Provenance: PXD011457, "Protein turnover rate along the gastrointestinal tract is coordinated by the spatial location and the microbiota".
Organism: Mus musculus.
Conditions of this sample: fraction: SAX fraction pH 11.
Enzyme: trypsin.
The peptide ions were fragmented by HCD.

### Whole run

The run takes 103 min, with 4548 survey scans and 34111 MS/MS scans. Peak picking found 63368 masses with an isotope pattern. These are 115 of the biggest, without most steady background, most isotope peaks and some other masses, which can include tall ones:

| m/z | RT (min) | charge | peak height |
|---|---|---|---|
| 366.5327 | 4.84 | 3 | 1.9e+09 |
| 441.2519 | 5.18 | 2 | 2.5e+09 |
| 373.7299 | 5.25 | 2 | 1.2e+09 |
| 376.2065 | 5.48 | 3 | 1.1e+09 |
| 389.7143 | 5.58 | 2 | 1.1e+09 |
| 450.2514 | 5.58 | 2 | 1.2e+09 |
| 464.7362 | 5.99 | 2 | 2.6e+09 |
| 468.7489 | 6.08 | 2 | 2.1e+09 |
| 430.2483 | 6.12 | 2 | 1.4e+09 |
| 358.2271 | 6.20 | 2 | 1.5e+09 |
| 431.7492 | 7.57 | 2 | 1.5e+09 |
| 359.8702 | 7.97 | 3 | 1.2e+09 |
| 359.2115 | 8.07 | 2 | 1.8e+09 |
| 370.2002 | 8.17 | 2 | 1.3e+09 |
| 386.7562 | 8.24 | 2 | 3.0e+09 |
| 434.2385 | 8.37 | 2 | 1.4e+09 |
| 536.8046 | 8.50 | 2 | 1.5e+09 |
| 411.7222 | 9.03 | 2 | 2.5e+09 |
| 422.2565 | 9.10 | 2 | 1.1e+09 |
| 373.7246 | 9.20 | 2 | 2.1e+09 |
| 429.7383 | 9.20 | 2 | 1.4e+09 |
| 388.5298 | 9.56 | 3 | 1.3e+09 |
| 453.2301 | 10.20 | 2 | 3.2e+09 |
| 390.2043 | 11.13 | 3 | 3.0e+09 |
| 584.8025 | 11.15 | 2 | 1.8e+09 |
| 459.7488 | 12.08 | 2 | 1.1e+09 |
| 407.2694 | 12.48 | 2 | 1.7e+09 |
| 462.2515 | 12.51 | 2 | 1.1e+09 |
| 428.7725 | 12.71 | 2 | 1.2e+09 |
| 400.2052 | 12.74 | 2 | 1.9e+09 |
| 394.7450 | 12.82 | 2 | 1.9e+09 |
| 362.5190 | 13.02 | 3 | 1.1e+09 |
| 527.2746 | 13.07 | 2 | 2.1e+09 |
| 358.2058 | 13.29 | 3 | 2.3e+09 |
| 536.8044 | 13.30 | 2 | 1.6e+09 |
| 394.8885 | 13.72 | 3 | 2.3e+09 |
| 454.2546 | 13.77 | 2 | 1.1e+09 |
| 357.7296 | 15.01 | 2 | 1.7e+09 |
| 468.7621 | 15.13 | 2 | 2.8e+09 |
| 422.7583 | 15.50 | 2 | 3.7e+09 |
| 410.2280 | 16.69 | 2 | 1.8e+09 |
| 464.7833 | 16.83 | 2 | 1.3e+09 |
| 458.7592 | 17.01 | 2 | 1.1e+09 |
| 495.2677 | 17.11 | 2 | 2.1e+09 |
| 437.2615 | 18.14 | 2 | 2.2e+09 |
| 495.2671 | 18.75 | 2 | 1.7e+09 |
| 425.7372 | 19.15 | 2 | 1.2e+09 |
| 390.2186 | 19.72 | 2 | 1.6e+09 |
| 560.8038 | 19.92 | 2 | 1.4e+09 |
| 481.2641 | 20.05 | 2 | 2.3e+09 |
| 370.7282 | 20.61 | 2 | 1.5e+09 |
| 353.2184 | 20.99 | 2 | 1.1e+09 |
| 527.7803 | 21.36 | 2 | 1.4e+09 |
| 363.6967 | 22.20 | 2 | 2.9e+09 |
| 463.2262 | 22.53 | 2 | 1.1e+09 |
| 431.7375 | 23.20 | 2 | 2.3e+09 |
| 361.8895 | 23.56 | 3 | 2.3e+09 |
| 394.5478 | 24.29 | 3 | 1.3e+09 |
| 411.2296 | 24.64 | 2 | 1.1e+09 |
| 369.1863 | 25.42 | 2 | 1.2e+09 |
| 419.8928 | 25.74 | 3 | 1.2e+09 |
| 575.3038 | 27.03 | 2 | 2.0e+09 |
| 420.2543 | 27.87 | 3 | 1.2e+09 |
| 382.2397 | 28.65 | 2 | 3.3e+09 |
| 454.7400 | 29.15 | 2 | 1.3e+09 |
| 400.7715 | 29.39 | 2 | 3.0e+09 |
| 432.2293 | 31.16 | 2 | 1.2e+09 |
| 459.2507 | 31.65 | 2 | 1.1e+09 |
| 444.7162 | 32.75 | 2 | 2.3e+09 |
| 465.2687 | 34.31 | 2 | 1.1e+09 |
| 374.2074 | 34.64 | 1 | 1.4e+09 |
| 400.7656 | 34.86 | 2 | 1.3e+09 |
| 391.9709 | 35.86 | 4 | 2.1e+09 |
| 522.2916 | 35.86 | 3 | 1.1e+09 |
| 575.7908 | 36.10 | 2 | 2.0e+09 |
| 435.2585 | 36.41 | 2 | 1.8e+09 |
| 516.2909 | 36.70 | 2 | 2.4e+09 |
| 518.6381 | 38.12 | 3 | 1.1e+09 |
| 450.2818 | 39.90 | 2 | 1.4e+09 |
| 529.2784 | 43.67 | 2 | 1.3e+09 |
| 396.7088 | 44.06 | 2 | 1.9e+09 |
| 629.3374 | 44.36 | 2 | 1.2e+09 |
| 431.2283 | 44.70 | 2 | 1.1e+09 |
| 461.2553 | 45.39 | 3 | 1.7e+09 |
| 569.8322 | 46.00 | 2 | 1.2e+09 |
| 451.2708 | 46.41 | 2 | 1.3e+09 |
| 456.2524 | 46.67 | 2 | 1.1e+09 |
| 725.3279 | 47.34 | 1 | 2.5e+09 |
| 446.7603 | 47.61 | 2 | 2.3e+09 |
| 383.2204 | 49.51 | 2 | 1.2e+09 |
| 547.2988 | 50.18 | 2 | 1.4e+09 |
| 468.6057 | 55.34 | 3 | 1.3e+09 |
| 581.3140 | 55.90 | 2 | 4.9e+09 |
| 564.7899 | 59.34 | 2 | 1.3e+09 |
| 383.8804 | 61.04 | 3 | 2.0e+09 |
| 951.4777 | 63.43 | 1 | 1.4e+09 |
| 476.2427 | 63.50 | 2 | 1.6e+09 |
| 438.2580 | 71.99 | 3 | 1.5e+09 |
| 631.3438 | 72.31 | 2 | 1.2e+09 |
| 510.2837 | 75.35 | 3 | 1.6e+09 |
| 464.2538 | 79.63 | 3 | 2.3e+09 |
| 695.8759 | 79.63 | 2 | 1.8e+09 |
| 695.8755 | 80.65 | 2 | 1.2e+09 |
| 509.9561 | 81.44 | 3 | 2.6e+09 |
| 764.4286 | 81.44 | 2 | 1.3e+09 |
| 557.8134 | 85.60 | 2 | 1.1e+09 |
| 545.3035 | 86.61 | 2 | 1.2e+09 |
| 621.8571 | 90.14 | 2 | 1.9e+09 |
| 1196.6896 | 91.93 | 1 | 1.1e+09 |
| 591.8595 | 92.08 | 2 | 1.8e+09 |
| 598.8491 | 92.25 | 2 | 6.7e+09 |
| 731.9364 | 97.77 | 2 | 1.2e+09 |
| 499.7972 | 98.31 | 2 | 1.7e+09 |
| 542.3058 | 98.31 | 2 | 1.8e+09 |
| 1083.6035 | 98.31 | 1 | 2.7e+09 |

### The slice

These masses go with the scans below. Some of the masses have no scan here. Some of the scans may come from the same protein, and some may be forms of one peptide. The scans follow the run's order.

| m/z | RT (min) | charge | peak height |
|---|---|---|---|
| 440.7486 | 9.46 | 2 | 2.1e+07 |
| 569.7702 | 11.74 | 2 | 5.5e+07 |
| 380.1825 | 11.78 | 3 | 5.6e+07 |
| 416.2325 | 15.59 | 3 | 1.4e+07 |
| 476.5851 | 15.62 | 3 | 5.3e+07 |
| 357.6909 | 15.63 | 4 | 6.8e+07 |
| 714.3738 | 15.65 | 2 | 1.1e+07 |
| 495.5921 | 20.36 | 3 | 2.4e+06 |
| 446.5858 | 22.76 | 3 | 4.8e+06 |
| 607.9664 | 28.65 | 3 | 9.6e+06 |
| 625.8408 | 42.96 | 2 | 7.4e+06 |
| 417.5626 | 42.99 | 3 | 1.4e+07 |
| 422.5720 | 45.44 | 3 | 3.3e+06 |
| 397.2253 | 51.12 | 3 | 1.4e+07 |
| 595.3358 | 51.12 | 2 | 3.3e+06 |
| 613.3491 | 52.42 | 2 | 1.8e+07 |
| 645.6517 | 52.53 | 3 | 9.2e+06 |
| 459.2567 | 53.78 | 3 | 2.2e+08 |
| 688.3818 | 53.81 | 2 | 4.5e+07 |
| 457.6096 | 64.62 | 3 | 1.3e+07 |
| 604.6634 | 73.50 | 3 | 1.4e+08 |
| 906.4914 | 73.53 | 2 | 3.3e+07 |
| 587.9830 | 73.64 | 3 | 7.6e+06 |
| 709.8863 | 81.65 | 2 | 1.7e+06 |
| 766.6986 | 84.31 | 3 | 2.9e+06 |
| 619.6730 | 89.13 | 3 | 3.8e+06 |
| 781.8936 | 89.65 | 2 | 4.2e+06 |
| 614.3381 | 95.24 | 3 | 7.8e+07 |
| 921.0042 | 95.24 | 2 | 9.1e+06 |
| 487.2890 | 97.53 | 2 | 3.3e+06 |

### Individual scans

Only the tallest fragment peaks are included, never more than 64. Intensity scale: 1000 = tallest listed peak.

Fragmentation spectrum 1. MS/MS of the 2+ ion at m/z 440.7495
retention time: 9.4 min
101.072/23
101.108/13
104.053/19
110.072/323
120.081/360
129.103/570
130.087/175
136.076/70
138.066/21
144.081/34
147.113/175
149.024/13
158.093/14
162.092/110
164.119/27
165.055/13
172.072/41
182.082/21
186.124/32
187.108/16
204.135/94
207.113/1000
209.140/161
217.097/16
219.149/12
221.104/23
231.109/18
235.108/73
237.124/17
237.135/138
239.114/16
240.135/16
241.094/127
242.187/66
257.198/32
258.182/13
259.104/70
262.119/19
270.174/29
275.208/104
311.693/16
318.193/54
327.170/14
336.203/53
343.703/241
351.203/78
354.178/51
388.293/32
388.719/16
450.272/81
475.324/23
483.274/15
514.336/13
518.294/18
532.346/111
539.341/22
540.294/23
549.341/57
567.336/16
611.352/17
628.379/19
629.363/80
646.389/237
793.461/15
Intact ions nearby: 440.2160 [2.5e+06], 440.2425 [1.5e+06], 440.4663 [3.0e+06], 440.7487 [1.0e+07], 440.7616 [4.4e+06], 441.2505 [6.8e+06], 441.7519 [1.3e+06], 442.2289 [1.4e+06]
First choice: SFNGSLKK (near certain)
From: Ribosyldihydronicotinamide dehydrogenase [quinone] (Nqo2, Q9JI75)
Annotation:
  101.108 imm. K
  120.081 imm. F
  129.103 y1-H2O+
  130.087 y1-NH3+
  147.113 y1+
  172.072 int NG
  207.113 a2+
  217.097 b2-H2O+
  235.108 b2+
  241.094 int NGS-H2O
  242.187 int LK
  257.198 y2-H2O+
  258.182 y2-NH3+
  259.104 int NGS
  262.119 int FN
  275.208 y2+
  388.293 y3+
  388.719 y7-NH3++
  475.324 y4+
  514.336 y5-H2O+
  532.346 y5+
  628.379 y6-H2O+
  629.363 y6-NH3+
  646.389 y6+
  793.461 y7+

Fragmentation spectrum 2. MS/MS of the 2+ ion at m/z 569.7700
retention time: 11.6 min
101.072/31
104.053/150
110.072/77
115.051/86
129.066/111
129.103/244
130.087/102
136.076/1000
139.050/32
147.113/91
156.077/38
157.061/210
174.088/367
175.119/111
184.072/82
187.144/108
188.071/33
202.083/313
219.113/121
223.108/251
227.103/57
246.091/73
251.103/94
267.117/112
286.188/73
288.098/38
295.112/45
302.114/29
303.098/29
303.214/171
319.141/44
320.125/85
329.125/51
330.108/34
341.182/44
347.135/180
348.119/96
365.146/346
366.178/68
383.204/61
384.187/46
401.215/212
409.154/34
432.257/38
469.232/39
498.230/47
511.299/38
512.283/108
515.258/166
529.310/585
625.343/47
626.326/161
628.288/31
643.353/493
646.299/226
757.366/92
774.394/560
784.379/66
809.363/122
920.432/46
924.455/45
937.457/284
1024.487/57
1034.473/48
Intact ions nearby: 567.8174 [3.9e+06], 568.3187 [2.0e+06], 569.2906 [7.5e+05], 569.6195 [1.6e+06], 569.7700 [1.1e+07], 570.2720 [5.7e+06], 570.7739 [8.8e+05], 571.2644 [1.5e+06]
First choice: NSYMNPERK (near certain)
From: Neprilysin (Mme, Q61391)
Annotation:
  104.053 imm. M
  129.103 y1-H2O+
  130.087 y1-NH3+
  136.076 imm. Y
  147.113 y1+
  174.088 a2+
  184.072 b2-H2O+
  202.083 b2+
  223.108 int SY-CO
  227.103 int PE
  246.091 int MN
  251.103 int SY
  267.117 int YM-CO
  286.188 y2-NH3+
  295.112 int YM
  303.214 y2+
  347.135 b3-H2O+
  348.119 b3-NH3+
  365.146 b3+
  383.204 int PER
  409.154 int YMN
  432.257 y3+
  469.232 y7++
  511.299 y4-H2O+
  512.283 y4-NH3+
  529.310 y4+
  625.343 y5-H2O+
  626.326 y5-NH3+
  643.353 y5+
  757.366 y6-NH3+
  774.394 y6+
  920.432 y7-NH3+
  937.457 y7+
  1024.487 y8+

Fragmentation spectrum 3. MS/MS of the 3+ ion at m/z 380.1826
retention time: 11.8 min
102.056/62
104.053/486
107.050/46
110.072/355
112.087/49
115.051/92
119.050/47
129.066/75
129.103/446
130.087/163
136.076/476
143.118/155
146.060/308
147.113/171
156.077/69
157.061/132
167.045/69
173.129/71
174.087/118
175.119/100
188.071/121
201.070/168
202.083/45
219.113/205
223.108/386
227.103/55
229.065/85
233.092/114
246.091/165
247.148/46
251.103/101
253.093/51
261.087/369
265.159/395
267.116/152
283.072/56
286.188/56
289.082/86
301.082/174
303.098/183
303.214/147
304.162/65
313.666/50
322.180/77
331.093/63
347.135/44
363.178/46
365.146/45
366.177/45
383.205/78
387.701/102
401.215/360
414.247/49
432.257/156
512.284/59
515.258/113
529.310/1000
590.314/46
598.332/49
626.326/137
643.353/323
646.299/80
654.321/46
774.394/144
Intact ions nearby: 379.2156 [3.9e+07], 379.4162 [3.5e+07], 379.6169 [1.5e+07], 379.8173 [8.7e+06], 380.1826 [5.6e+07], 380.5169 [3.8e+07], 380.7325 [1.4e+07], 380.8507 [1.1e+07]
Same neutral mass as scan 2, in a different charge state and at about the same time. The peaks in common include that scan's b2+, b3+, y1+, y2+, y3+, y4+, y5+ and y6+.
First choice: NSYMNPERK (near certain)
From: Neprilysin (Mme, Q61391)
Annotation:
  102.056 imm. E
  104.053 imm. M
  112.087 imm. R-NH3
  129.103 y1-H2O+
  130.087 y1-NH3+
  136.076 imm. Y
  147.113 y1+
  174.087 a2+
  202.083 b2+
  223.108 int SY-CO
  227.103 int PE
  233.092 int SY-H2O
  246.091 int MN
  251.103 int SY
  265.159 y4++
  286.188 y2-NH3+
  303.214 y2+
  313.666 y5-NH3++
  322.180 y5++
  347.135 b3-H2O+
  365.146 b3+
  383.205 int PER
  387.701 y6++
  414.247 y3-H2O+
  432.257 y3+
  512.284 y4-NH3+
  529.310 y4+
  626.326 y5-NH3+
  643.353 y5+
  774.394 y6+

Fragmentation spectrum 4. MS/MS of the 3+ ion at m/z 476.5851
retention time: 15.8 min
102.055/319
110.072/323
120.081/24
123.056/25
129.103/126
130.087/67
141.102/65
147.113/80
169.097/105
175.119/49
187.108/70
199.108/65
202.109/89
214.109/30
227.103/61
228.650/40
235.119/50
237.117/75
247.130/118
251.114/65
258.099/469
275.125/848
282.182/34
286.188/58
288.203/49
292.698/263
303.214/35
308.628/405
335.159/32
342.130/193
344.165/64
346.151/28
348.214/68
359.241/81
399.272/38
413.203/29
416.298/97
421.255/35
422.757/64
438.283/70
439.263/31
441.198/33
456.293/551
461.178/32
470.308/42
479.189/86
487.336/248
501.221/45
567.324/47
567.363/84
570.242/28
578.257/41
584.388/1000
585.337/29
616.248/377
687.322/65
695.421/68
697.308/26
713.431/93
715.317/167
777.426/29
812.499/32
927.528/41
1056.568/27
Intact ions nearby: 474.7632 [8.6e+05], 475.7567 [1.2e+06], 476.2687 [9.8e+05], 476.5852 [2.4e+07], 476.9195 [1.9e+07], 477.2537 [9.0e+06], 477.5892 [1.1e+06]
First choice: HHPEDVEPALRK (near certain)
From: Aldo-keto reductase family 1 member A1 (Akr1a1, Q9JII6)
Annotation:
  102.055 imm. E
  110.072 imm. H
  129.103 y1-H2O+
  130.087 y1-NH3+
  141.102 int PA-CO
  147.113 y1+
  169.097 int PA
  199.108 int PE-CO
  227.103 int PE
  235.119 int HP
  247.130 a2+
  251.114 b4++
  275.125 b2+
  282.182 int PAL
  286.188 y2-NH3+
  292.698 y5++
  303.214 y2+
  308.628 b5++
  342.130 int PED
  348.214 y6-H2O++
  399.272 y3-NH3+
  416.298 y3+
  438.283 int PALR
  441.198 int PEDV
  470.308 y4-NH3+
  479.189 int HPED
  487.336 y4+
  501.221 b4+
  567.363 y5-NH3+
  570.242 int PEDVE
  584.388 y5+
  616.248 b5+
  687.322 a6+
  695.421 y6-H2O+
  697.308 b6-H2O+
  713.431 y6+
  715.317 b6+
  812.499 y7+
  927.528 y8+
  1056.568 y9+

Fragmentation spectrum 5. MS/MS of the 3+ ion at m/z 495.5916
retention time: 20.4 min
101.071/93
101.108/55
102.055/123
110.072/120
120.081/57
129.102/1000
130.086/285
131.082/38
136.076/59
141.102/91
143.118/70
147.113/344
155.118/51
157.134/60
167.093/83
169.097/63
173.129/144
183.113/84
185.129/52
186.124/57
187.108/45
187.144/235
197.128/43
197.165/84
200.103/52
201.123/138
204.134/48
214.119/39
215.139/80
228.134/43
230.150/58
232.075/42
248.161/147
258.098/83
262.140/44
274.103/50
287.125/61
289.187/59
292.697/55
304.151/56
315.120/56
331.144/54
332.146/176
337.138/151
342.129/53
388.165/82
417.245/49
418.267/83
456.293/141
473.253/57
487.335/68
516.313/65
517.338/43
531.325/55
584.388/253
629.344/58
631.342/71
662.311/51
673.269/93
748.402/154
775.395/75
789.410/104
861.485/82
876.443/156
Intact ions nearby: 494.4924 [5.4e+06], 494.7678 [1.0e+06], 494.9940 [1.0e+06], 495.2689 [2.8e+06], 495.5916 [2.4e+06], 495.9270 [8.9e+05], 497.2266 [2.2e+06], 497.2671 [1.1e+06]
First choice: (cam)-HHPEDVEPALRK (long shot)
From: Aldo-keto reductase family 1 member A1 (Akr1a1, Q9JII6), if the peptide is right
Annotation:
  101.108 imm. K
  102.055 imm. E
  110.072 imm. H
  129.102 y1-H2O+
  130.086 y1-NH3+
  147.113 y1+
  167.093 a1+
  292.697 y5++
  304.151 a2+
  332.146 b2+
  337.138 b5++
  342.129 int PED
  487.335 y4+
  584.388 y5+
  673.269 b5+

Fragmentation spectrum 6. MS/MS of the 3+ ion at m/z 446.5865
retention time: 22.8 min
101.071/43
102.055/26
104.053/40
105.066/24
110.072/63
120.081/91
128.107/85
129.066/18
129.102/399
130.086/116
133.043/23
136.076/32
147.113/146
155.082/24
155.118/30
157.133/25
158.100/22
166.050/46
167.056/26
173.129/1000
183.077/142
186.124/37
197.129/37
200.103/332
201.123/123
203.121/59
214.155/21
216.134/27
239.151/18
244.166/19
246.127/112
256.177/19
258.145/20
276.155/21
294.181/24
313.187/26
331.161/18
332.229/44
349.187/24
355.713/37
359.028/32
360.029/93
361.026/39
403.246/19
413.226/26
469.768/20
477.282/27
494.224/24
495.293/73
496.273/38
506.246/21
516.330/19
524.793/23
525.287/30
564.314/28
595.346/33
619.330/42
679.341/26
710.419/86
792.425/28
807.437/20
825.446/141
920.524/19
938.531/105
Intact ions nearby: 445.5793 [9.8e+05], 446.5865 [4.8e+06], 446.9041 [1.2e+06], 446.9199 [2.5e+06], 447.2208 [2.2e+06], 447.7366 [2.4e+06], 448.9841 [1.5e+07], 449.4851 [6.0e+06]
First choice: SIAQLN(deam)SKYGKK (near certain)
From: Neprilysin (Mme, Q61391)
Annotation:
  101.071 imm. Q
  129.102 y1-H2O+
  130.086 y1-NH3+
  136.076 imm. Y
  147.113 y1+
  173.129 a2+
  186.124 int GK
  200.103 int AQ
  201.123 b2+
  216.134 int SK
  244.166 a3+
  313.187 int IAQ
  331.161 int N(deam)SK
  332.229 y3+
  349.187 int KYG
  355.713 y6++
  413.226 y7++
  469.768 y8++
  477.282 y4-H2O+
  494.224 int N(deam)SKY
  495.293 y4+
  496.273 b5-NH3+
  524.793 y9-H2O++
  525.287 y9-NH3++
  710.419 y6+
  807.437 y7-H2O+
  825.446 y7+
  920.524 y8-H2O+
  938.531 y8+

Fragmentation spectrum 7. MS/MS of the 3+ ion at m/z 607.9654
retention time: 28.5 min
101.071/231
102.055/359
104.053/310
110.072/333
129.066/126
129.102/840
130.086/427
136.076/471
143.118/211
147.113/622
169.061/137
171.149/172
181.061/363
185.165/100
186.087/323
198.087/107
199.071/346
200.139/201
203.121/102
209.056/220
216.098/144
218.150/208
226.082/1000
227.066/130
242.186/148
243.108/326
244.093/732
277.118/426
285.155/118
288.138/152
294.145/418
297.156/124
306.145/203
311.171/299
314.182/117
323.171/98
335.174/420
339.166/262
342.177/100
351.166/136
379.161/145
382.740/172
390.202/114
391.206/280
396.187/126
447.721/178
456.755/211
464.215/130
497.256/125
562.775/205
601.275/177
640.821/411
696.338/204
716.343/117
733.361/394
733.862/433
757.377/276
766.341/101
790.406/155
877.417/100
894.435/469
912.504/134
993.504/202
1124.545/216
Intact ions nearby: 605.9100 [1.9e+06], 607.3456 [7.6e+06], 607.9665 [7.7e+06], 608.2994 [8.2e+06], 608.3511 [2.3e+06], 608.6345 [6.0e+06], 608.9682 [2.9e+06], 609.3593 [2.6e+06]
First choice: ENLGQGVMVHRHEGMK (near certain)
From: Epoxide hydrolase 1 (Ephx1, Q9D379)
Annotation:
  101.071 imm. Q
  102.055 a1+
  104.053 imm. M
  110.072 imm. H
  129.102 y1-H2O+
  130.086 y1-NH3+
  147.113 y1+
  186.087 int GQ
  216.098 a2+
  226.082 b2-H2O+
  227.066 b2-NH3+
  243.108 int GQG
  244.093 b2+
  285.155 int NLG
  288.138 int GVM
  335.174 y3+
  339.166 b3-H2O+
  342.177 int GQGV
  396.187 b4-H2O+
  447.721 y7++
  464.215 y4+
  497.256 y8++
  562.775 y9++
  601.275 y5+
  640.821 y11++
  696.338 y12-NH3++
  733.361 y13++
  733.862 y13++ M+1
  757.377 y6+
  877.417 y7-NH3+
  894.435 y7+
  993.504 y8+
  1124.545 y9+

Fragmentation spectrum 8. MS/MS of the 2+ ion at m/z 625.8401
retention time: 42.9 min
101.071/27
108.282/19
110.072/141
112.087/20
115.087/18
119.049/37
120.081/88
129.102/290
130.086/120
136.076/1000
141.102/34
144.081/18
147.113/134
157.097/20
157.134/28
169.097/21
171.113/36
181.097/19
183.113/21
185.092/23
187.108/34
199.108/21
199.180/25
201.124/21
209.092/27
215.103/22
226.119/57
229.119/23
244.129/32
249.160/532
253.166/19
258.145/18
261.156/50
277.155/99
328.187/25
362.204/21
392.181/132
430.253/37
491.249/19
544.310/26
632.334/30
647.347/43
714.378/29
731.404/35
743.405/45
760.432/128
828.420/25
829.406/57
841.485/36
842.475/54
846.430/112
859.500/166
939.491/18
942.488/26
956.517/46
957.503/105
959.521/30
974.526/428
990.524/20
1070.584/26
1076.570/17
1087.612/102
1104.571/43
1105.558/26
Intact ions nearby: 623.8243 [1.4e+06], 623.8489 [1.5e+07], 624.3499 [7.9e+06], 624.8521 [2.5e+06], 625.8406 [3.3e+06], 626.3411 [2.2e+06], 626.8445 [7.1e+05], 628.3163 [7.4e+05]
First choice: YLDVIRETNK (near certain)
From: Myotubularin (Mtm1, Q9Z2C5)
Annotation:
  112.087 imm. R-NH3
  129.102 y1-H2O+
  130.086 y1-NH3+
  136.076 imm. Y
  147.113 y1+
  187.108 int DV-CO
  201.124 int LD-CO
  215.103 int DV
  229.119 int LD
  244.129 y2-NH3+
  249.160 a2+
  261.156 y2+
  277.155 b2+
  328.187 int LDV
  362.204 y3+
  392.181 b3+
  430.253 y7++
  491.249 b4+
  544.310 y9++
  647.347 y5+
  743.405 b6-NH3+
  760.432 b6+
  841.485 y7-H2O+
  842.475 y7-NH3+
  859.500 y7+
  956.517 y8-H2O+
  957.503 y8-NH3+
  974.526 y8+
  990.524 b8+
  1070.584 y9-NH3+
  1076.570 a9+
  1087.612 y9+
  1104.571 b9+

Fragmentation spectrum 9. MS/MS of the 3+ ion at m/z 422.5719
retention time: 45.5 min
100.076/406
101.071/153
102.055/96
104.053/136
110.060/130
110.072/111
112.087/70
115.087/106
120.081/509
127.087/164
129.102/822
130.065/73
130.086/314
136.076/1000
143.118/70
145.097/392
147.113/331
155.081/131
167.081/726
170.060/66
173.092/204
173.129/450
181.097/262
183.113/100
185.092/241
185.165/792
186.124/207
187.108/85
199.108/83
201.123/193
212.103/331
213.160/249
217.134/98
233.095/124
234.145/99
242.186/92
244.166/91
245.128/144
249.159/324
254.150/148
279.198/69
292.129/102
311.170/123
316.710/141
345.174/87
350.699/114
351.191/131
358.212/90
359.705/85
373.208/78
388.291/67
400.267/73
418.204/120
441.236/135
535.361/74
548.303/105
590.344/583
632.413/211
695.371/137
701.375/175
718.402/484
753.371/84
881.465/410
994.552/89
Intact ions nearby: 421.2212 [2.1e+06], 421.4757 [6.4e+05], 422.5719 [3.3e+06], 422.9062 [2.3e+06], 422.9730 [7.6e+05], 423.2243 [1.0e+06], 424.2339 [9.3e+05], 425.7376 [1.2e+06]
First choice: ATVLYQGMRVK (near certain)
From: Beta-2-glycoprotein 1 (Apoh, Q01339)
Annotation:
  101.071 imm. Q
  104.053 imm. M
  112.087 imm. R-NH3
  129.102 y1-H2O+
  130.086 y1-NH3+
  136.076 imm. Y
  145.097 a2+
  147.113 y1+
  155.081 b2-H2O+
  173.092 b2+
  244.166 a3+
  254.150 b3-H2O+
  351.191 y6-NH3++
  359.705 y6++
  441.236 y7++
  548.303 b5+
  590.344 y5+
  701.375 y6-NH3+
  718.402 y6+
  881.465 y7+
  994.552 y8+

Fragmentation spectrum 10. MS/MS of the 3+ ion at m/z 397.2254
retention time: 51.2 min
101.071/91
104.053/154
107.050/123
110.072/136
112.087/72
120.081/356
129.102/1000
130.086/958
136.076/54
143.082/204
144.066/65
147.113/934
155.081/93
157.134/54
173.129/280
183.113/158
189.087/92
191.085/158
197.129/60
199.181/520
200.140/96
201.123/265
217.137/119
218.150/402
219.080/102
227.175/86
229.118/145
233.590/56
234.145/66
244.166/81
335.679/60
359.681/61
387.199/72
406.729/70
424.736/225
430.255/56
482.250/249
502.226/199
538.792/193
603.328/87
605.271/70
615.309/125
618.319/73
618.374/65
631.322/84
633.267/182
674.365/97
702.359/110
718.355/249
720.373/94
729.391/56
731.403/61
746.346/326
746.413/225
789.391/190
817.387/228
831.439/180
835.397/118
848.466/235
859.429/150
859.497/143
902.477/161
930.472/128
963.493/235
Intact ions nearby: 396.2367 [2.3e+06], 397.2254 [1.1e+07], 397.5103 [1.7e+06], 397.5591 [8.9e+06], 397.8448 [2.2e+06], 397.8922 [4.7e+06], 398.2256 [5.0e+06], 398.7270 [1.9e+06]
First choice: ILDTERMLAK (near certain)
From: Cleavage stimulation factor subunit 1 (Cstf1, Q99LC2)
Annotation:
  104.053 imm. M
  112.087 imm. R-NH3
  129.102 y1-H2O+
  130.086 y1-NH3+
  147.113 y1+
  199.181 a2+
  200.140 y2-H2O+
  201.123 y2-NH3+
  218.150 y2+
  227.175 b2+
  229.118 int LD
  387.199 int TER
  424.736 y7++
  482.250 y8++
  502.226 int DTER
  538.792 y9++
  618.374 y5+
  831.439 y7-NH3+
  848.466 y7+
  859.429 b7+
  963.493 y8+

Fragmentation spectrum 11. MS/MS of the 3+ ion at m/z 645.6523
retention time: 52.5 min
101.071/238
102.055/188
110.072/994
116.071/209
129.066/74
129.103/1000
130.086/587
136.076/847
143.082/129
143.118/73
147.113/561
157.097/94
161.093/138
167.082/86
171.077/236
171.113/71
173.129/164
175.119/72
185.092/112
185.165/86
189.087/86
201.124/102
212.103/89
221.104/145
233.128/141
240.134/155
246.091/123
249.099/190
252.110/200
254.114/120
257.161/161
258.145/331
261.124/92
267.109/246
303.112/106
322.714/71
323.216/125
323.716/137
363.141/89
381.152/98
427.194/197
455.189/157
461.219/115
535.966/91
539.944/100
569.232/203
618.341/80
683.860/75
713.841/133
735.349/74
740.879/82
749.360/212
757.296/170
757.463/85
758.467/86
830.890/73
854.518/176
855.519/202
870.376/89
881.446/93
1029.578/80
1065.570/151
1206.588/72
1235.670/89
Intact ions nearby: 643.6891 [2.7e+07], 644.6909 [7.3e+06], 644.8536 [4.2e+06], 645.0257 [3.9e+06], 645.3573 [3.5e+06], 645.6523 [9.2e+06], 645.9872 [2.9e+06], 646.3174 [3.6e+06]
First choice: STEHNMGLALTRDAYQK (near certain)
From: Alpha-1,6-mannosyl-glycoprotein 2-beta-N-acetylglucosaminyltransferase (Mgat2, Q921V5)
Annotation:
  101.071 imm. Q
  102.055 imm. E
  110.072 imm. H
  129.103 y1-H2O+
  130.086 y1-NH3+
  136.076 imm. Y
  143.118 int GL-CO
  147.113 y1+
  161.093 a2+
  171.077 b2-H2O+
  171.113 int GL
  189.087 b2+
  246.091 int NM
  249.099 int EH-H2O
  252.110 int HN
  257.161 y2-H2O+
  258.145 y2-NH3+
  267.109 int EH
  303.112 int NMG
  363.141 int EHN-H2O
  381.152 int EHN
  427.194 a4+
  455.189 b4+
  539.944 y14+++
  569.232 b5+
  618.341 y11++
  683.860 y12++
  713.841 b13++
  740.879 y13++
  749.360 b14++
  757.296 b7+
  830.890 b15++
  870.376 b8+
  881.446 y7+
  1065.570 y9+
  1235.670 y11+

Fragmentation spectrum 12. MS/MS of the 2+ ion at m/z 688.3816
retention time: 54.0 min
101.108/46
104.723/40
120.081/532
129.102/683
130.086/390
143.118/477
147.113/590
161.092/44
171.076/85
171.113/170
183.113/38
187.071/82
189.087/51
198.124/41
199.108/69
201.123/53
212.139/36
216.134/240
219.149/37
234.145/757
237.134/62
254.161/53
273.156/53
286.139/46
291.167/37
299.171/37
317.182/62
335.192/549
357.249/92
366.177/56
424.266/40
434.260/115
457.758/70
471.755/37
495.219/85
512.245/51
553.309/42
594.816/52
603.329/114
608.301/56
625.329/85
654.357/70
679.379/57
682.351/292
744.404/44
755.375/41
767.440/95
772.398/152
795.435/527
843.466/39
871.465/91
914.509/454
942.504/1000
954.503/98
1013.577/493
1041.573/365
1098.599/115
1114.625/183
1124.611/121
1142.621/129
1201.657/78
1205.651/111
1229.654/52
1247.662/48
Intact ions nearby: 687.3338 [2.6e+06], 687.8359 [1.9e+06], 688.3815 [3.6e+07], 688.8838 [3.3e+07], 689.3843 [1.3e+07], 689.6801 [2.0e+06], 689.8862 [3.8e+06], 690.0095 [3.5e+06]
First choice: AVPREELFVTSK (near certain)
From: Aldo-keto reductase family 1 member A1 (Akr1a1, Q9JII6)
Annotation:
  101.108 imm. K
  120.081 imm. F
  129.102 y1-H2O+
  130.086 y1-NH3+
  143.118 a2+
  147.113 y1+
  161.092 int TS-CO
  171.076 int TS-H2O
  171.113 b2+
  183.113 int VT-H2O
  189.087 int TS
  201.123 int VT
  216.134 y2-H2O+
  234.145 y2+
  254.161 int PR
  317.182 y3-H2O+
  335.192 y3+
  424.266 b4+
  434.260 y4+
  471.755 b8++
  512.245 int PREE
  553.309 b5+
  594.816 y10-NH3++
  603.329 y10++
  625.329 int PREEL
  654.357 a6+
  679.379 precursor-H2O++
  682.351 b6+
  767.440 a7+
  772.398 int PREELF
  795.435 b7+
  914.509 a8+
  942.504 b8+
  1013.577 a9+
  1041.573 b9+
  1114.625 a10+
  1124.611 b10-H2O+
  1142.621 b10+
  1201.657 a11+
  1205.651 y10+
  1229.654 b11+

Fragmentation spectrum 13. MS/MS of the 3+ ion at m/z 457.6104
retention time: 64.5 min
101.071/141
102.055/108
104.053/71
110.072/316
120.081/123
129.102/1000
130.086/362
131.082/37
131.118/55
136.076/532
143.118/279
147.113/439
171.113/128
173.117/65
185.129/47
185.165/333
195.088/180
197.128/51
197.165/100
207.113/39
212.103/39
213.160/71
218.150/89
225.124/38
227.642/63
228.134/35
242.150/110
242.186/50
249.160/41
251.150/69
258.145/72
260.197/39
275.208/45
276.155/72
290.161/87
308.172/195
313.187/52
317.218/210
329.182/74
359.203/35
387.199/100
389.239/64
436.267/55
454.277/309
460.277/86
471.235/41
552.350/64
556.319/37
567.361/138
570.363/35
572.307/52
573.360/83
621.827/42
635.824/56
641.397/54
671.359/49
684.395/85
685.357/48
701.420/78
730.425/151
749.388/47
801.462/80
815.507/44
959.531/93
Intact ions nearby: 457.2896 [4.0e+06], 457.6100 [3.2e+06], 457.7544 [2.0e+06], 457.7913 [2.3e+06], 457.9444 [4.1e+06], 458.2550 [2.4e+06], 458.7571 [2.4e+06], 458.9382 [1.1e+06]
First choice: KLGLGTAYIHGIK (near certain)
From: Dolichol-phosphate mannosyltransferase subunit 1 (Dpm1, O70152)
Annotation:
  110.072 imm. H
  129.102 y1-H2O+
  130.086 y1-NH3+
  136.076 imm. Y
  147.113 y1+
  227.642 y4++
  228.134 int GLG
  242.186 b2+
  260.197 y2+
  308.172 int IHG
  317.218 y3+
  329.182 int GLGT
  436.267 y4-H2O+
  454.277 y4+
  471.235 int YIHG
  552.350 b6-H2O+
  556.319 b11++
  567.361 y5+
  570.363 b6+
  641.397 b7+
  730.425 y6+
  801.462 y7+
  959.531 y9+
Looks chimeric with: VLQLALEK (2+), giving b2+ 213.160, y2+ 276.155, y3+ 389.239, y4+ 460.277, y5+ 573.360, y6+ 701.420

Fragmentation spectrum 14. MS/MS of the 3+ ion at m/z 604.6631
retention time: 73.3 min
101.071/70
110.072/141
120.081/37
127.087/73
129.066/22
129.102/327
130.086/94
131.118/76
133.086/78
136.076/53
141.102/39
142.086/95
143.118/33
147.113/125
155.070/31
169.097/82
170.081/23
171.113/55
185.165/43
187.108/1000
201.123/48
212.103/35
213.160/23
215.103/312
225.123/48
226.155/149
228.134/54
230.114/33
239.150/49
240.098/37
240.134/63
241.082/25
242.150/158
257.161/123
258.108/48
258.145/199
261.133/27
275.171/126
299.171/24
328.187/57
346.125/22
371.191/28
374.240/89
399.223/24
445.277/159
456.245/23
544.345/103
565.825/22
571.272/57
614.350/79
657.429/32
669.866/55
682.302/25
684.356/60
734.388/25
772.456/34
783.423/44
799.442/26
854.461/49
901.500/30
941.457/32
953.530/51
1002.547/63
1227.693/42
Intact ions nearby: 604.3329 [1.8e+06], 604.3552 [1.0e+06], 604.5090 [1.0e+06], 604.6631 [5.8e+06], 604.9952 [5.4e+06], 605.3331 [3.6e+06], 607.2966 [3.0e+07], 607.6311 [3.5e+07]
First choice: DVLQEPKTEDIVAVQK (near certain)
From: Neprilysin (Mme, Q61391)
Annotation:
  101.071 imm. Q
  129.102 y1-H2O+
  130.086 y1-NH3+
  143.118 int VA-CO
  147.113 y1+
  171.113 int VA
  185.165 int VL-CO
  187.108 a2+
  213.160 int VL
  215.103 b2+
  226.155 int PK
  228.134 int VQ
  230.114 int QE-CO
  240.098 int QE-H2O
  242.150 int LQ
  257.161 y2-H2O+
  258.108 int QE
  258.145 y2-NH3+
  275.171 y2+
  299.171 int AVQ
  328.187 b3+
  346.125 int TED
  371.191 int LQE
  374.240 y3+
  399.223 int DIVA
  445.277 y4+
  456.245 b4+
  544.345 y5+
  565.825 y10++
  571.272 int PKTED
  614.350 y11++
  657.429 y6+
  669.866 y12-H2O++
  684.356 b12++
  734.388 y13-NH3++
  772.456 y7+
  799.442 y14++
  901.500 y8+
  1002.547 y9+
  1227.693 y11+

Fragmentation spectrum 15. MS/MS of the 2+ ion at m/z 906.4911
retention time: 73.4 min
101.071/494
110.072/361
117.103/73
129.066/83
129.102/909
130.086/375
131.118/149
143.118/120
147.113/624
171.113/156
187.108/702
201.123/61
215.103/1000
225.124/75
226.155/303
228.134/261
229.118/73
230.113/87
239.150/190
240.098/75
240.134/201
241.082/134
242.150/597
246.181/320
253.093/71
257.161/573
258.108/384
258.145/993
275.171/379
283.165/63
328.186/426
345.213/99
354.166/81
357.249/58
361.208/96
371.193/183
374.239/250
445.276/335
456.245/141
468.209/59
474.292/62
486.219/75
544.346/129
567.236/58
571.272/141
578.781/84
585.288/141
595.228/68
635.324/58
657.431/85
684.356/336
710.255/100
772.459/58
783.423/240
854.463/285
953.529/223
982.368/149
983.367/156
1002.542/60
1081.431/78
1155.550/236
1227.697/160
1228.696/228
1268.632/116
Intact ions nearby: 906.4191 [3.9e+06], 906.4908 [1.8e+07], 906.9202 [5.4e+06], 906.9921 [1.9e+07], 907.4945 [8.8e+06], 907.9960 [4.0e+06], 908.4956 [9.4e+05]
Same neutral mass as scan 14, at another charge and at about the same time. Shared peaks include scan 14's y2+, y3+, y4+, y5+, y6+, y7+, y9+ and y11+.
First choice: DVLQEPKTEDIVAVQK (near certain)
From: Neprilysin (Mme, Q61391)
Annotation:
  101.071 imm. Q
  129.102 y1-H2O+
  130.086 y1-NH3+
  143.118 int VA-CO
  147.113 y1+
  171.113 int VA
  187.108 a2+
  201.123 int DI-CO
  215.103 b2+
  226.155 int PK
  228.134 int VQ
  229.118 int DI
  230.113 int QE-CO
  240.098 int QE-H2O
  242.150 int LQ
  257.161 y2-H2O+
  258.108 int QE
  258.145 y2-NH3+
  275.171 y2+
  328.186 b3+
  371.193 int LQE
  374.239 y3+
  445.276 y4+
  456.245 b4+
  544.346 y5+
  571.272 int PKTED
  585.288 b5+
  657.431 y6+
  684.356 b12++
  772.459 y7+
  1002.542 y9+
  1155.550 b10+
  1227.697 y11+
  1228.696 y11+ M+1
  1268.632 b11+

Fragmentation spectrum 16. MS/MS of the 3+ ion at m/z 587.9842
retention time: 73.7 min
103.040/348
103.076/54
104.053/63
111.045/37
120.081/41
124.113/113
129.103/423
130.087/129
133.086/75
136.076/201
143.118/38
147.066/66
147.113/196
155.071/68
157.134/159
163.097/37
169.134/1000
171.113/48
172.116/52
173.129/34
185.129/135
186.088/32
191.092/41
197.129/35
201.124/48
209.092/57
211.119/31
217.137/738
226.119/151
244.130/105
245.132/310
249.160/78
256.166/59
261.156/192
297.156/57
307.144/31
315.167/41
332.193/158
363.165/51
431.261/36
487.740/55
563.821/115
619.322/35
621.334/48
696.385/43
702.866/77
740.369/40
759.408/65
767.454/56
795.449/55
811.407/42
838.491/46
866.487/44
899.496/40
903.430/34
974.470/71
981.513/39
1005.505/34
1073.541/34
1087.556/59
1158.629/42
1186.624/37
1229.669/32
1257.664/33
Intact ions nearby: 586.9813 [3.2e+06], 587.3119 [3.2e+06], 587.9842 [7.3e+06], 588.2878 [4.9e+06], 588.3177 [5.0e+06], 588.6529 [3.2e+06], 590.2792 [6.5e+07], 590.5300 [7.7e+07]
First choice: LMIYDARPSVNAVANK (near certain)
From: Myotubularin (Mtm1, Q9Z2C5)
Annotation:
  104.053 imm. M
  129.103 y1-H2O+
  130.087 y1-NH3+
  136.076 imm. Y
  147.113 y1+
  217.137 a2+
  244.130 y2-NH3+
  245.132 b2+
  261.156 y2+
  315.167 y3-NH3+
  332.193 y3+
  431.261 y4+
  563.821 y11++
  621.334 y12++
  702.866 y13++
  759.408 y14++
  899.496 y9+

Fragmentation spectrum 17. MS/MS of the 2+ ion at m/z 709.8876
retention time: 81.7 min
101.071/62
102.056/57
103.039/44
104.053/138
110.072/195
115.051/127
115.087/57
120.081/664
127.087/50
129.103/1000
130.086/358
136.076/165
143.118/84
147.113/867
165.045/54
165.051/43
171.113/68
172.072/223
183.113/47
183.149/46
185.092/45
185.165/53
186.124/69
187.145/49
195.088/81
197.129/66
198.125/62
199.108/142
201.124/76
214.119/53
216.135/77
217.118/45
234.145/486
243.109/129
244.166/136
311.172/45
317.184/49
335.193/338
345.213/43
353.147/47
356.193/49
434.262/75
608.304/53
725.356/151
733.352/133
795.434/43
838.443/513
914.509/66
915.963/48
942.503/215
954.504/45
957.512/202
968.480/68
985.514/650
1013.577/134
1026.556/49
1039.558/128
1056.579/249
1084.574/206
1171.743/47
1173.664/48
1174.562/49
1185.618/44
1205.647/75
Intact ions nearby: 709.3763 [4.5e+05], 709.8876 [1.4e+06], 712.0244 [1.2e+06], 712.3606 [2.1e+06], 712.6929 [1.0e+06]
Against scan 12, this peptide measures about 43.01 Da heavier. The peaks in common include scan 12's y1+, y2+, y3+, y4+ and y10+. Moved by the same mass: that scan's b2+ to 214.119, b6+ to 725.356, b7+ to 838.443, b8+ to 985.514, b9+ to 1084.574.
First choice: (carb)-AVPREELFVTSK (very likely)
From: Aldo-keto reductase family 1 member A1 (Akr1a1, Q9JII6)
Annotation:
  102.056 imm. E
  115.051 b1+
  120.081 imm. F
  129.103 y1-H2O+
  130.086 y1-NH3+
  147.113 y1+
  183.113 int VT-H2O
  186.124 a2+
  197.129 int VP
  201.124 int VT
  214.119 b2+
  216.135 y2-H2O+
  217.118 y2-NH3+
  234.145 y2+
  311.172 b3+
  317.184 y3-H2O+
  335.193 y3+
  434.262 y4+
  725.356 b6+
  838.443 b7+
  957.512 a8+
  968.480 b8-NH3+
  985.514 b8+
  1056.579 a9+
  1084.574 b9+
  1185.618 b10+
  1205.647 y10+

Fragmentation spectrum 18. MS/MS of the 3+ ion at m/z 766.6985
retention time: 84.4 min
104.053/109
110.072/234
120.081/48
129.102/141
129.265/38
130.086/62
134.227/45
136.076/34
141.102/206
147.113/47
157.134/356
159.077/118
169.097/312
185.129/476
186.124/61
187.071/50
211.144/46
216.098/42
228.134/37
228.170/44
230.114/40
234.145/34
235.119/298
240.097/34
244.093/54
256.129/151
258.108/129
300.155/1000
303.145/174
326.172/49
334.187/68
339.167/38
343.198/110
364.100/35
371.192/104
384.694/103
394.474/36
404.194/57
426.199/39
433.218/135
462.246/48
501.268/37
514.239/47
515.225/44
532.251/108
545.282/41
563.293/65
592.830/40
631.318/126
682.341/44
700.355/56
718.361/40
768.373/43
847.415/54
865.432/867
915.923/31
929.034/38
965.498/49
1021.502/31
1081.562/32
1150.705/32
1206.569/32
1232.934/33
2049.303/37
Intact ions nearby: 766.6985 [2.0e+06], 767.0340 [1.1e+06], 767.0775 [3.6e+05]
First choice: LADAPASTSSSSQMVPHVQTHF (very likely)
From: Myotubularin (Mtm1, Q9Z2C5)
Annotation:
  104.053 imm. M
  110.072 imm. H
  120.081 imm. F
  141.102 int AP-CO
  157.134 a2+
  159.077 int AS
  169.097 int AP
  185.129 b2+
  187.071 int AD
  216.098 int SQ
  228.134 int VQ
  230.114 int QT
  235.119 int PH
  256.129 int PAS
  258.108 int ADA
  300.155 b3+
  303.145 y2+
  334.187 int VPH
  343.198 a4+
  371.192 b4+
  384.694 y6++
  404.194 y3+
  433.218 y7++
  462.246 int PHVQ
  514.239 y4-H2O+
  515.225 y4-NH3+
  532.251 y4+
  563.293 int PHVQT
  631.318 y5+
  700.355 int PHVQTH
  768.373 y6+
  847.415 y7-H2O+
  865.432 y7+
  915.923 y17++
  1206.569 y10-NH3+

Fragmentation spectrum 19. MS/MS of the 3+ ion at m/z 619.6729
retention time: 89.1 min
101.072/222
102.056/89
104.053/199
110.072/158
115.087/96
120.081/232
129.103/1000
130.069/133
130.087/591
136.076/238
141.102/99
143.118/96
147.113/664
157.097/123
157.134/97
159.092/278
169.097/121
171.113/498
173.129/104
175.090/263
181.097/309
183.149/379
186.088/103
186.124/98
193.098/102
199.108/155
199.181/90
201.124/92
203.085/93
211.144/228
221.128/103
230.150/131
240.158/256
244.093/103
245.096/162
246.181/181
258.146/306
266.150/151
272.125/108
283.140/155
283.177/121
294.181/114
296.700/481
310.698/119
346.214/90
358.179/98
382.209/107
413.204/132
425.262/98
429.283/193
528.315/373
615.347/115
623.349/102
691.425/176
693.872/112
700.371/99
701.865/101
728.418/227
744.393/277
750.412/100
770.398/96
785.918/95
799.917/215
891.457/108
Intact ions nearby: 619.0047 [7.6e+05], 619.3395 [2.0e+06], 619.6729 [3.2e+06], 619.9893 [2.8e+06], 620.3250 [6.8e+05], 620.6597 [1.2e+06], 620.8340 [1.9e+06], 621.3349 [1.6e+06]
First choice: M(ox)PLIGLGTWKSEPGQVK (very likely)
From: Aldo-keto reductase family 1 member A1 (Akr1a1, Q9JII6)
Annotation:
  101.072 imm. Q
  102.056 imm. E
  104.053 imm. M
  129.103 y1-H2O+
  130.087 y1-NH3+
  147.113 y1+
  159.092 imm. W
  181.097 b2-CH4SO+
  245.096 b2+
  246.181 y2+
  283.140 int PGQ
  294.181 b3-CH4SO+
  358.179 b3+
  382.209 int PGQV
  528.315 y5+
  693.872 y13++
  744.393 y7+
  750.412 y14++
Looks chimeric with: VGDAIPSVEVFEGEPGKK (3+), giving b2+ 157.097, b3+ 272.125, y4+ 429.283, y6+ 615.347, y8+ 891.457

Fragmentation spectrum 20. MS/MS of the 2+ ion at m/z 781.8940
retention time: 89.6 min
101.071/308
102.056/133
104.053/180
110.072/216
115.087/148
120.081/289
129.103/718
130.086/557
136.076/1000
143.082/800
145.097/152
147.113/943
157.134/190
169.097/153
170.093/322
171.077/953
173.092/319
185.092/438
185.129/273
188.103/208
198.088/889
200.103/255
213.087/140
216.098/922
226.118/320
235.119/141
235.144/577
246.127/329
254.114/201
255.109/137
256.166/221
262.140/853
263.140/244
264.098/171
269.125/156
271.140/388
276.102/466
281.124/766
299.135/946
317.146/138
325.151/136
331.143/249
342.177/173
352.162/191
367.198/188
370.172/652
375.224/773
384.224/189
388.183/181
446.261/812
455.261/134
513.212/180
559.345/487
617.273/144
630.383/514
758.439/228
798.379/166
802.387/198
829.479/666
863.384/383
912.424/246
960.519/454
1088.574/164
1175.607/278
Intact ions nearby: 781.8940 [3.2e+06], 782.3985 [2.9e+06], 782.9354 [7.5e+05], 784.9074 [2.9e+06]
First choice: no peptide assigned

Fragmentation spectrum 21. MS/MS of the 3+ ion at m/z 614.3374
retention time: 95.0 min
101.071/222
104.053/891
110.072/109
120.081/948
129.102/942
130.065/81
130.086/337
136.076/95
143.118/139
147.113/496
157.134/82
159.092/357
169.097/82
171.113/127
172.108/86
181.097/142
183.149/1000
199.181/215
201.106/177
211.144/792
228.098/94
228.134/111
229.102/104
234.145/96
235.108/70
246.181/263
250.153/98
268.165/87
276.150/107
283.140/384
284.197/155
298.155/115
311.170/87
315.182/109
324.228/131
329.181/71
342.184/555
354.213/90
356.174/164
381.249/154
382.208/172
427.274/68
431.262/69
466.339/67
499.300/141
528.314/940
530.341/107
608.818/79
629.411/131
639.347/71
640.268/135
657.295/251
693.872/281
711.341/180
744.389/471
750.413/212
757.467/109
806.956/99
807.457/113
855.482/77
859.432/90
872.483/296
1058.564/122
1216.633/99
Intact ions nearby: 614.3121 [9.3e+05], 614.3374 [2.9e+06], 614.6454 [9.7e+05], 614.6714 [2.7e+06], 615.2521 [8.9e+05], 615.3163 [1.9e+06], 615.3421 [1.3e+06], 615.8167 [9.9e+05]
Compared with scan 19, the neutral mass is about 16.01 Da lighter. The peaks in common include that scan's y1+, y2+, y5+, y7+, y13++ and y14++.
First choice: MPLIGLGTWKSEPGQVK (near certain)
From: Aldo-keto reductase family 1 member A1 (Akr1a1, Q9JII6)
Annotation:
  101.071 imm. Q
  104.053 imm. M
  129.102 y1-H2O+
  130.086 y1-NH3+
  143.118 int IG-CO
  147.113 y1+
  159.092 imm. W
  171.113 int IG
  183.149 int PL-CO
  201.106 a2+
  211.144 int PL
  228.134 int QV
  229.102 b2+
  246.181 y2+
  283.140 int PGQ
  284.197 int LIG
  315.182 int WK
  324.228 int PLI
  329.181 y6++
  342.184 b3+
  381.249 int PLIG
  382.208 int PGQV
  431.262 y4+
  528.314 y5+
  608.818 y11++
  639.347 y6-H2O+
  693.872 y13++
  744.389 y7+
  750.413 y14++
  806.956 y15++
  807.457 y15++ M+1
  855.482 y16++
  872.483 y8+
  1058.564 y9+
  1216.633 y11+

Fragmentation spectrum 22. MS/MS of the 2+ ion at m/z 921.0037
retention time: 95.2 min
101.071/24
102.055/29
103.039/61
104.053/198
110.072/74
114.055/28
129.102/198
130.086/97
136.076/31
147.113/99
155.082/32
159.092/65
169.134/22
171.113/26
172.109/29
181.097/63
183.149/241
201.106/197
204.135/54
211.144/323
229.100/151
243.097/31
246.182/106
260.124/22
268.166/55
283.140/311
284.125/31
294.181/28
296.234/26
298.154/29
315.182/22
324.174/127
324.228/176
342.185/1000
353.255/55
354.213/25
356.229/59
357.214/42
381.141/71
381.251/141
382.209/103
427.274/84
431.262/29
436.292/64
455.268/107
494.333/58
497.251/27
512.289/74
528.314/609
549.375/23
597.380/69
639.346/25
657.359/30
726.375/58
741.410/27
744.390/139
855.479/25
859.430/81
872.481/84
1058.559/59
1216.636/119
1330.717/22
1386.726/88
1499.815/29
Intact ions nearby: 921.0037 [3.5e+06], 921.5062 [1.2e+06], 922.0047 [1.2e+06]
The same neutral mass as scan 21, at another charge and at about the same time. The peaks in common include scan 21's y2+, y4+, y5+, y7+, y8+, y9+, y11+ and y16++.
First choice: MPLIGLGTWKSEPGQVK (near certain)
From: Aldo-keto reductase family 1 member A1 (Akr1a1, Q9JII6)
Annotation:
  101.071 imm. Q
  102.055 imm. E
  104.053 imm. M
  129.102 y1-H2O+
  130.086 y1-NH3+
  147.113 y1+
  155.082 int PG
  159.092 imm. W
  171.113 int IG
  183.149 int PL-CO
  201.106 a2+
  211.144 int PL
  229.100 b2+
  246.182 y2+
  283.140 int PGQ
  284.125 int EPG
  315.182 int WK
  324.174 b3-H2O+
  324.228 int PLI
  342.185 b3+
  356.229 y3-H2O+
  357.214 y3-NH3+
  381.251 int PLIG
  382.209 int PGQV
  427.274 a4+
  431.262 y4+
  455.268 b4+
  494.333 int PLIGL
  512.289 b5+
  528.314 y5+
  639.346 y6-H2O+
  657.359 y6+
  726.375 y7-H2O+
  741.410 y14-H2O++
  744.390 y7+
  855.479 y16++
  872.481 y8+
  1058.559 y9+
  1216.636 y11+
  1386.726 y13+
  1499.815 y14+

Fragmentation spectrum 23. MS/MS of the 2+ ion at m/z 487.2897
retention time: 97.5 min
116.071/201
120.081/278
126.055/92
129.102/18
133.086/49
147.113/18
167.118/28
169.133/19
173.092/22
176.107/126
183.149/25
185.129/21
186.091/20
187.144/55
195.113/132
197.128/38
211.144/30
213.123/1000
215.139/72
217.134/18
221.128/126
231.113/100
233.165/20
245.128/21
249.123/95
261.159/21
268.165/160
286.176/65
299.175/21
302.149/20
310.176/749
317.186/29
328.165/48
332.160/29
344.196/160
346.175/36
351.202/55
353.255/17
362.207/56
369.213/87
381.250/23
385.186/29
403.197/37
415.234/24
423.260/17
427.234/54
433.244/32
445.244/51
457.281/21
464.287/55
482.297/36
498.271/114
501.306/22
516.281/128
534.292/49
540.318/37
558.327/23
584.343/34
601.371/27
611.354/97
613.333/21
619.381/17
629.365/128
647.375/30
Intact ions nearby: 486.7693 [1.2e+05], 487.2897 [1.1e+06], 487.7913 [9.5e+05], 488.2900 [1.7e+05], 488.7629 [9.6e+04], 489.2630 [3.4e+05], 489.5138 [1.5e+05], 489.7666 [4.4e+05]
First choice: GPLPVVTYK (very likely)
From: Oxygen-regulated protein 1 (Rp1, A0A140LHJ6)
Annotation:
  129.102 y1-H2O+
  147.113 y1+
  268.165 b3+
  310.176 y2+
  464.287 b5+

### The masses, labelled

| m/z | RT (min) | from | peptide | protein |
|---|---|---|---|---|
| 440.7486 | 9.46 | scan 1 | SFNGSLKK | Nqo2 |
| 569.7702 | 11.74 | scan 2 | NSYMNPERK | Mme |
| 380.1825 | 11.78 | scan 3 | NSYMNPERK | Mme |
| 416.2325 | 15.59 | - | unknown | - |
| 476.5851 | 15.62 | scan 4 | HHPEDVEPALRK | Akr1a1 |
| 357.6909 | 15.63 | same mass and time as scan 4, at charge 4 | HHPEDVEPALRK | Akr1a1 |
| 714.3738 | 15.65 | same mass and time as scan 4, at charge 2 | HHPEDVEPALRK | Akr1a1 |
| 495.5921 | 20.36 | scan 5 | (cam)-HHPEDVEPALRK (only a guess) | Akr1a1, if the peptide is right |
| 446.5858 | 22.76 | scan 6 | SIAQLN(deam)SKYGKK | Mme |
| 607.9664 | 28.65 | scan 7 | ENLGQGVMVHRHEGMK | Ephx1 |
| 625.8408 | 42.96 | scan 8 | YLDVIRETNK | Mtm1 |
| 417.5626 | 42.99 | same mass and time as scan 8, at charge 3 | YLDVIRETNK | Mtm1 |
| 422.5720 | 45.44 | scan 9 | ATVLYQGMRVK | Apoh |
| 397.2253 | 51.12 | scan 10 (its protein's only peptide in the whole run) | ILDTERMLAK | Cstf1 (rests on one peptide) |
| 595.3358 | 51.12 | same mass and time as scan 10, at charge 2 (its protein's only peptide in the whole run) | ILDTERMLAK | Cstf1 (rests on one peptide) |
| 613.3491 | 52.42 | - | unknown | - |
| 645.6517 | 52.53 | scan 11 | STEHNMGLALTRDAYQK | Mgat2 |
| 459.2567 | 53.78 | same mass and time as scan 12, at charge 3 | AVPREELFVTSK | Akr1a1 |
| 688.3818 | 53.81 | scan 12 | AVPREELFVTSK | Akr1a1 |
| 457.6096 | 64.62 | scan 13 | KLGLGTAYIHGIK | Dpm1 |
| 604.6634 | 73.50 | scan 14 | DVLQEPKTEDIVAVQK | Mme |
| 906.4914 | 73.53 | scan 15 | DVLQEPKTEDIVAVQK | Mme |
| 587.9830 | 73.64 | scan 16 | LMIYDARPSVNAVANK | Mtm1 |
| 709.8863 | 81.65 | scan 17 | (carb)-AVPREELFVTSK | Akr1a1 |
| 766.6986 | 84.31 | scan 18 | LADAPASTSSSSQMVPHVQTHF | Mtm1 |
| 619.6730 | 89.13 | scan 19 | M(ox)PLIGLGTWKSEPGQVK | Akr1a1 |
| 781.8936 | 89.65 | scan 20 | unknown | - |
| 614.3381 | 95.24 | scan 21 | MPLIGLGTWKSEPGQVK | Akr1a1 |
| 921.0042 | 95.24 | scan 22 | MPLIGLGTWKSEPGQVK | Akr1a1 |
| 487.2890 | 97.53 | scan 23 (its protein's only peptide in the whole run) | GPLPVVTYK | Rp1 (rests on one peptide) |

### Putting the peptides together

- Scans 2, 3, 6, 14 and 15: 3 peptides of Neprilysin (Mme, Q61391). These scans cover residues 120-135, 187-198 and 738-746 of its 750 residues.
- Scans 4, 12, 17, 19, 21 and 22: 3 peptides of Aldo-keto reductase family 1 member A1 (Akr1a1, Q9JII6). These scans cover residues 14-30, 69-80 and 86-97 of its 325 residues. Scan 5 may belong here too.
- Scans 8, 16 and 18: 3 peptides of Myotubularin (Mtm1, Q9Z2C5). These scans cover residues 260-269, 274-289 and 582-603 of its 603 residues.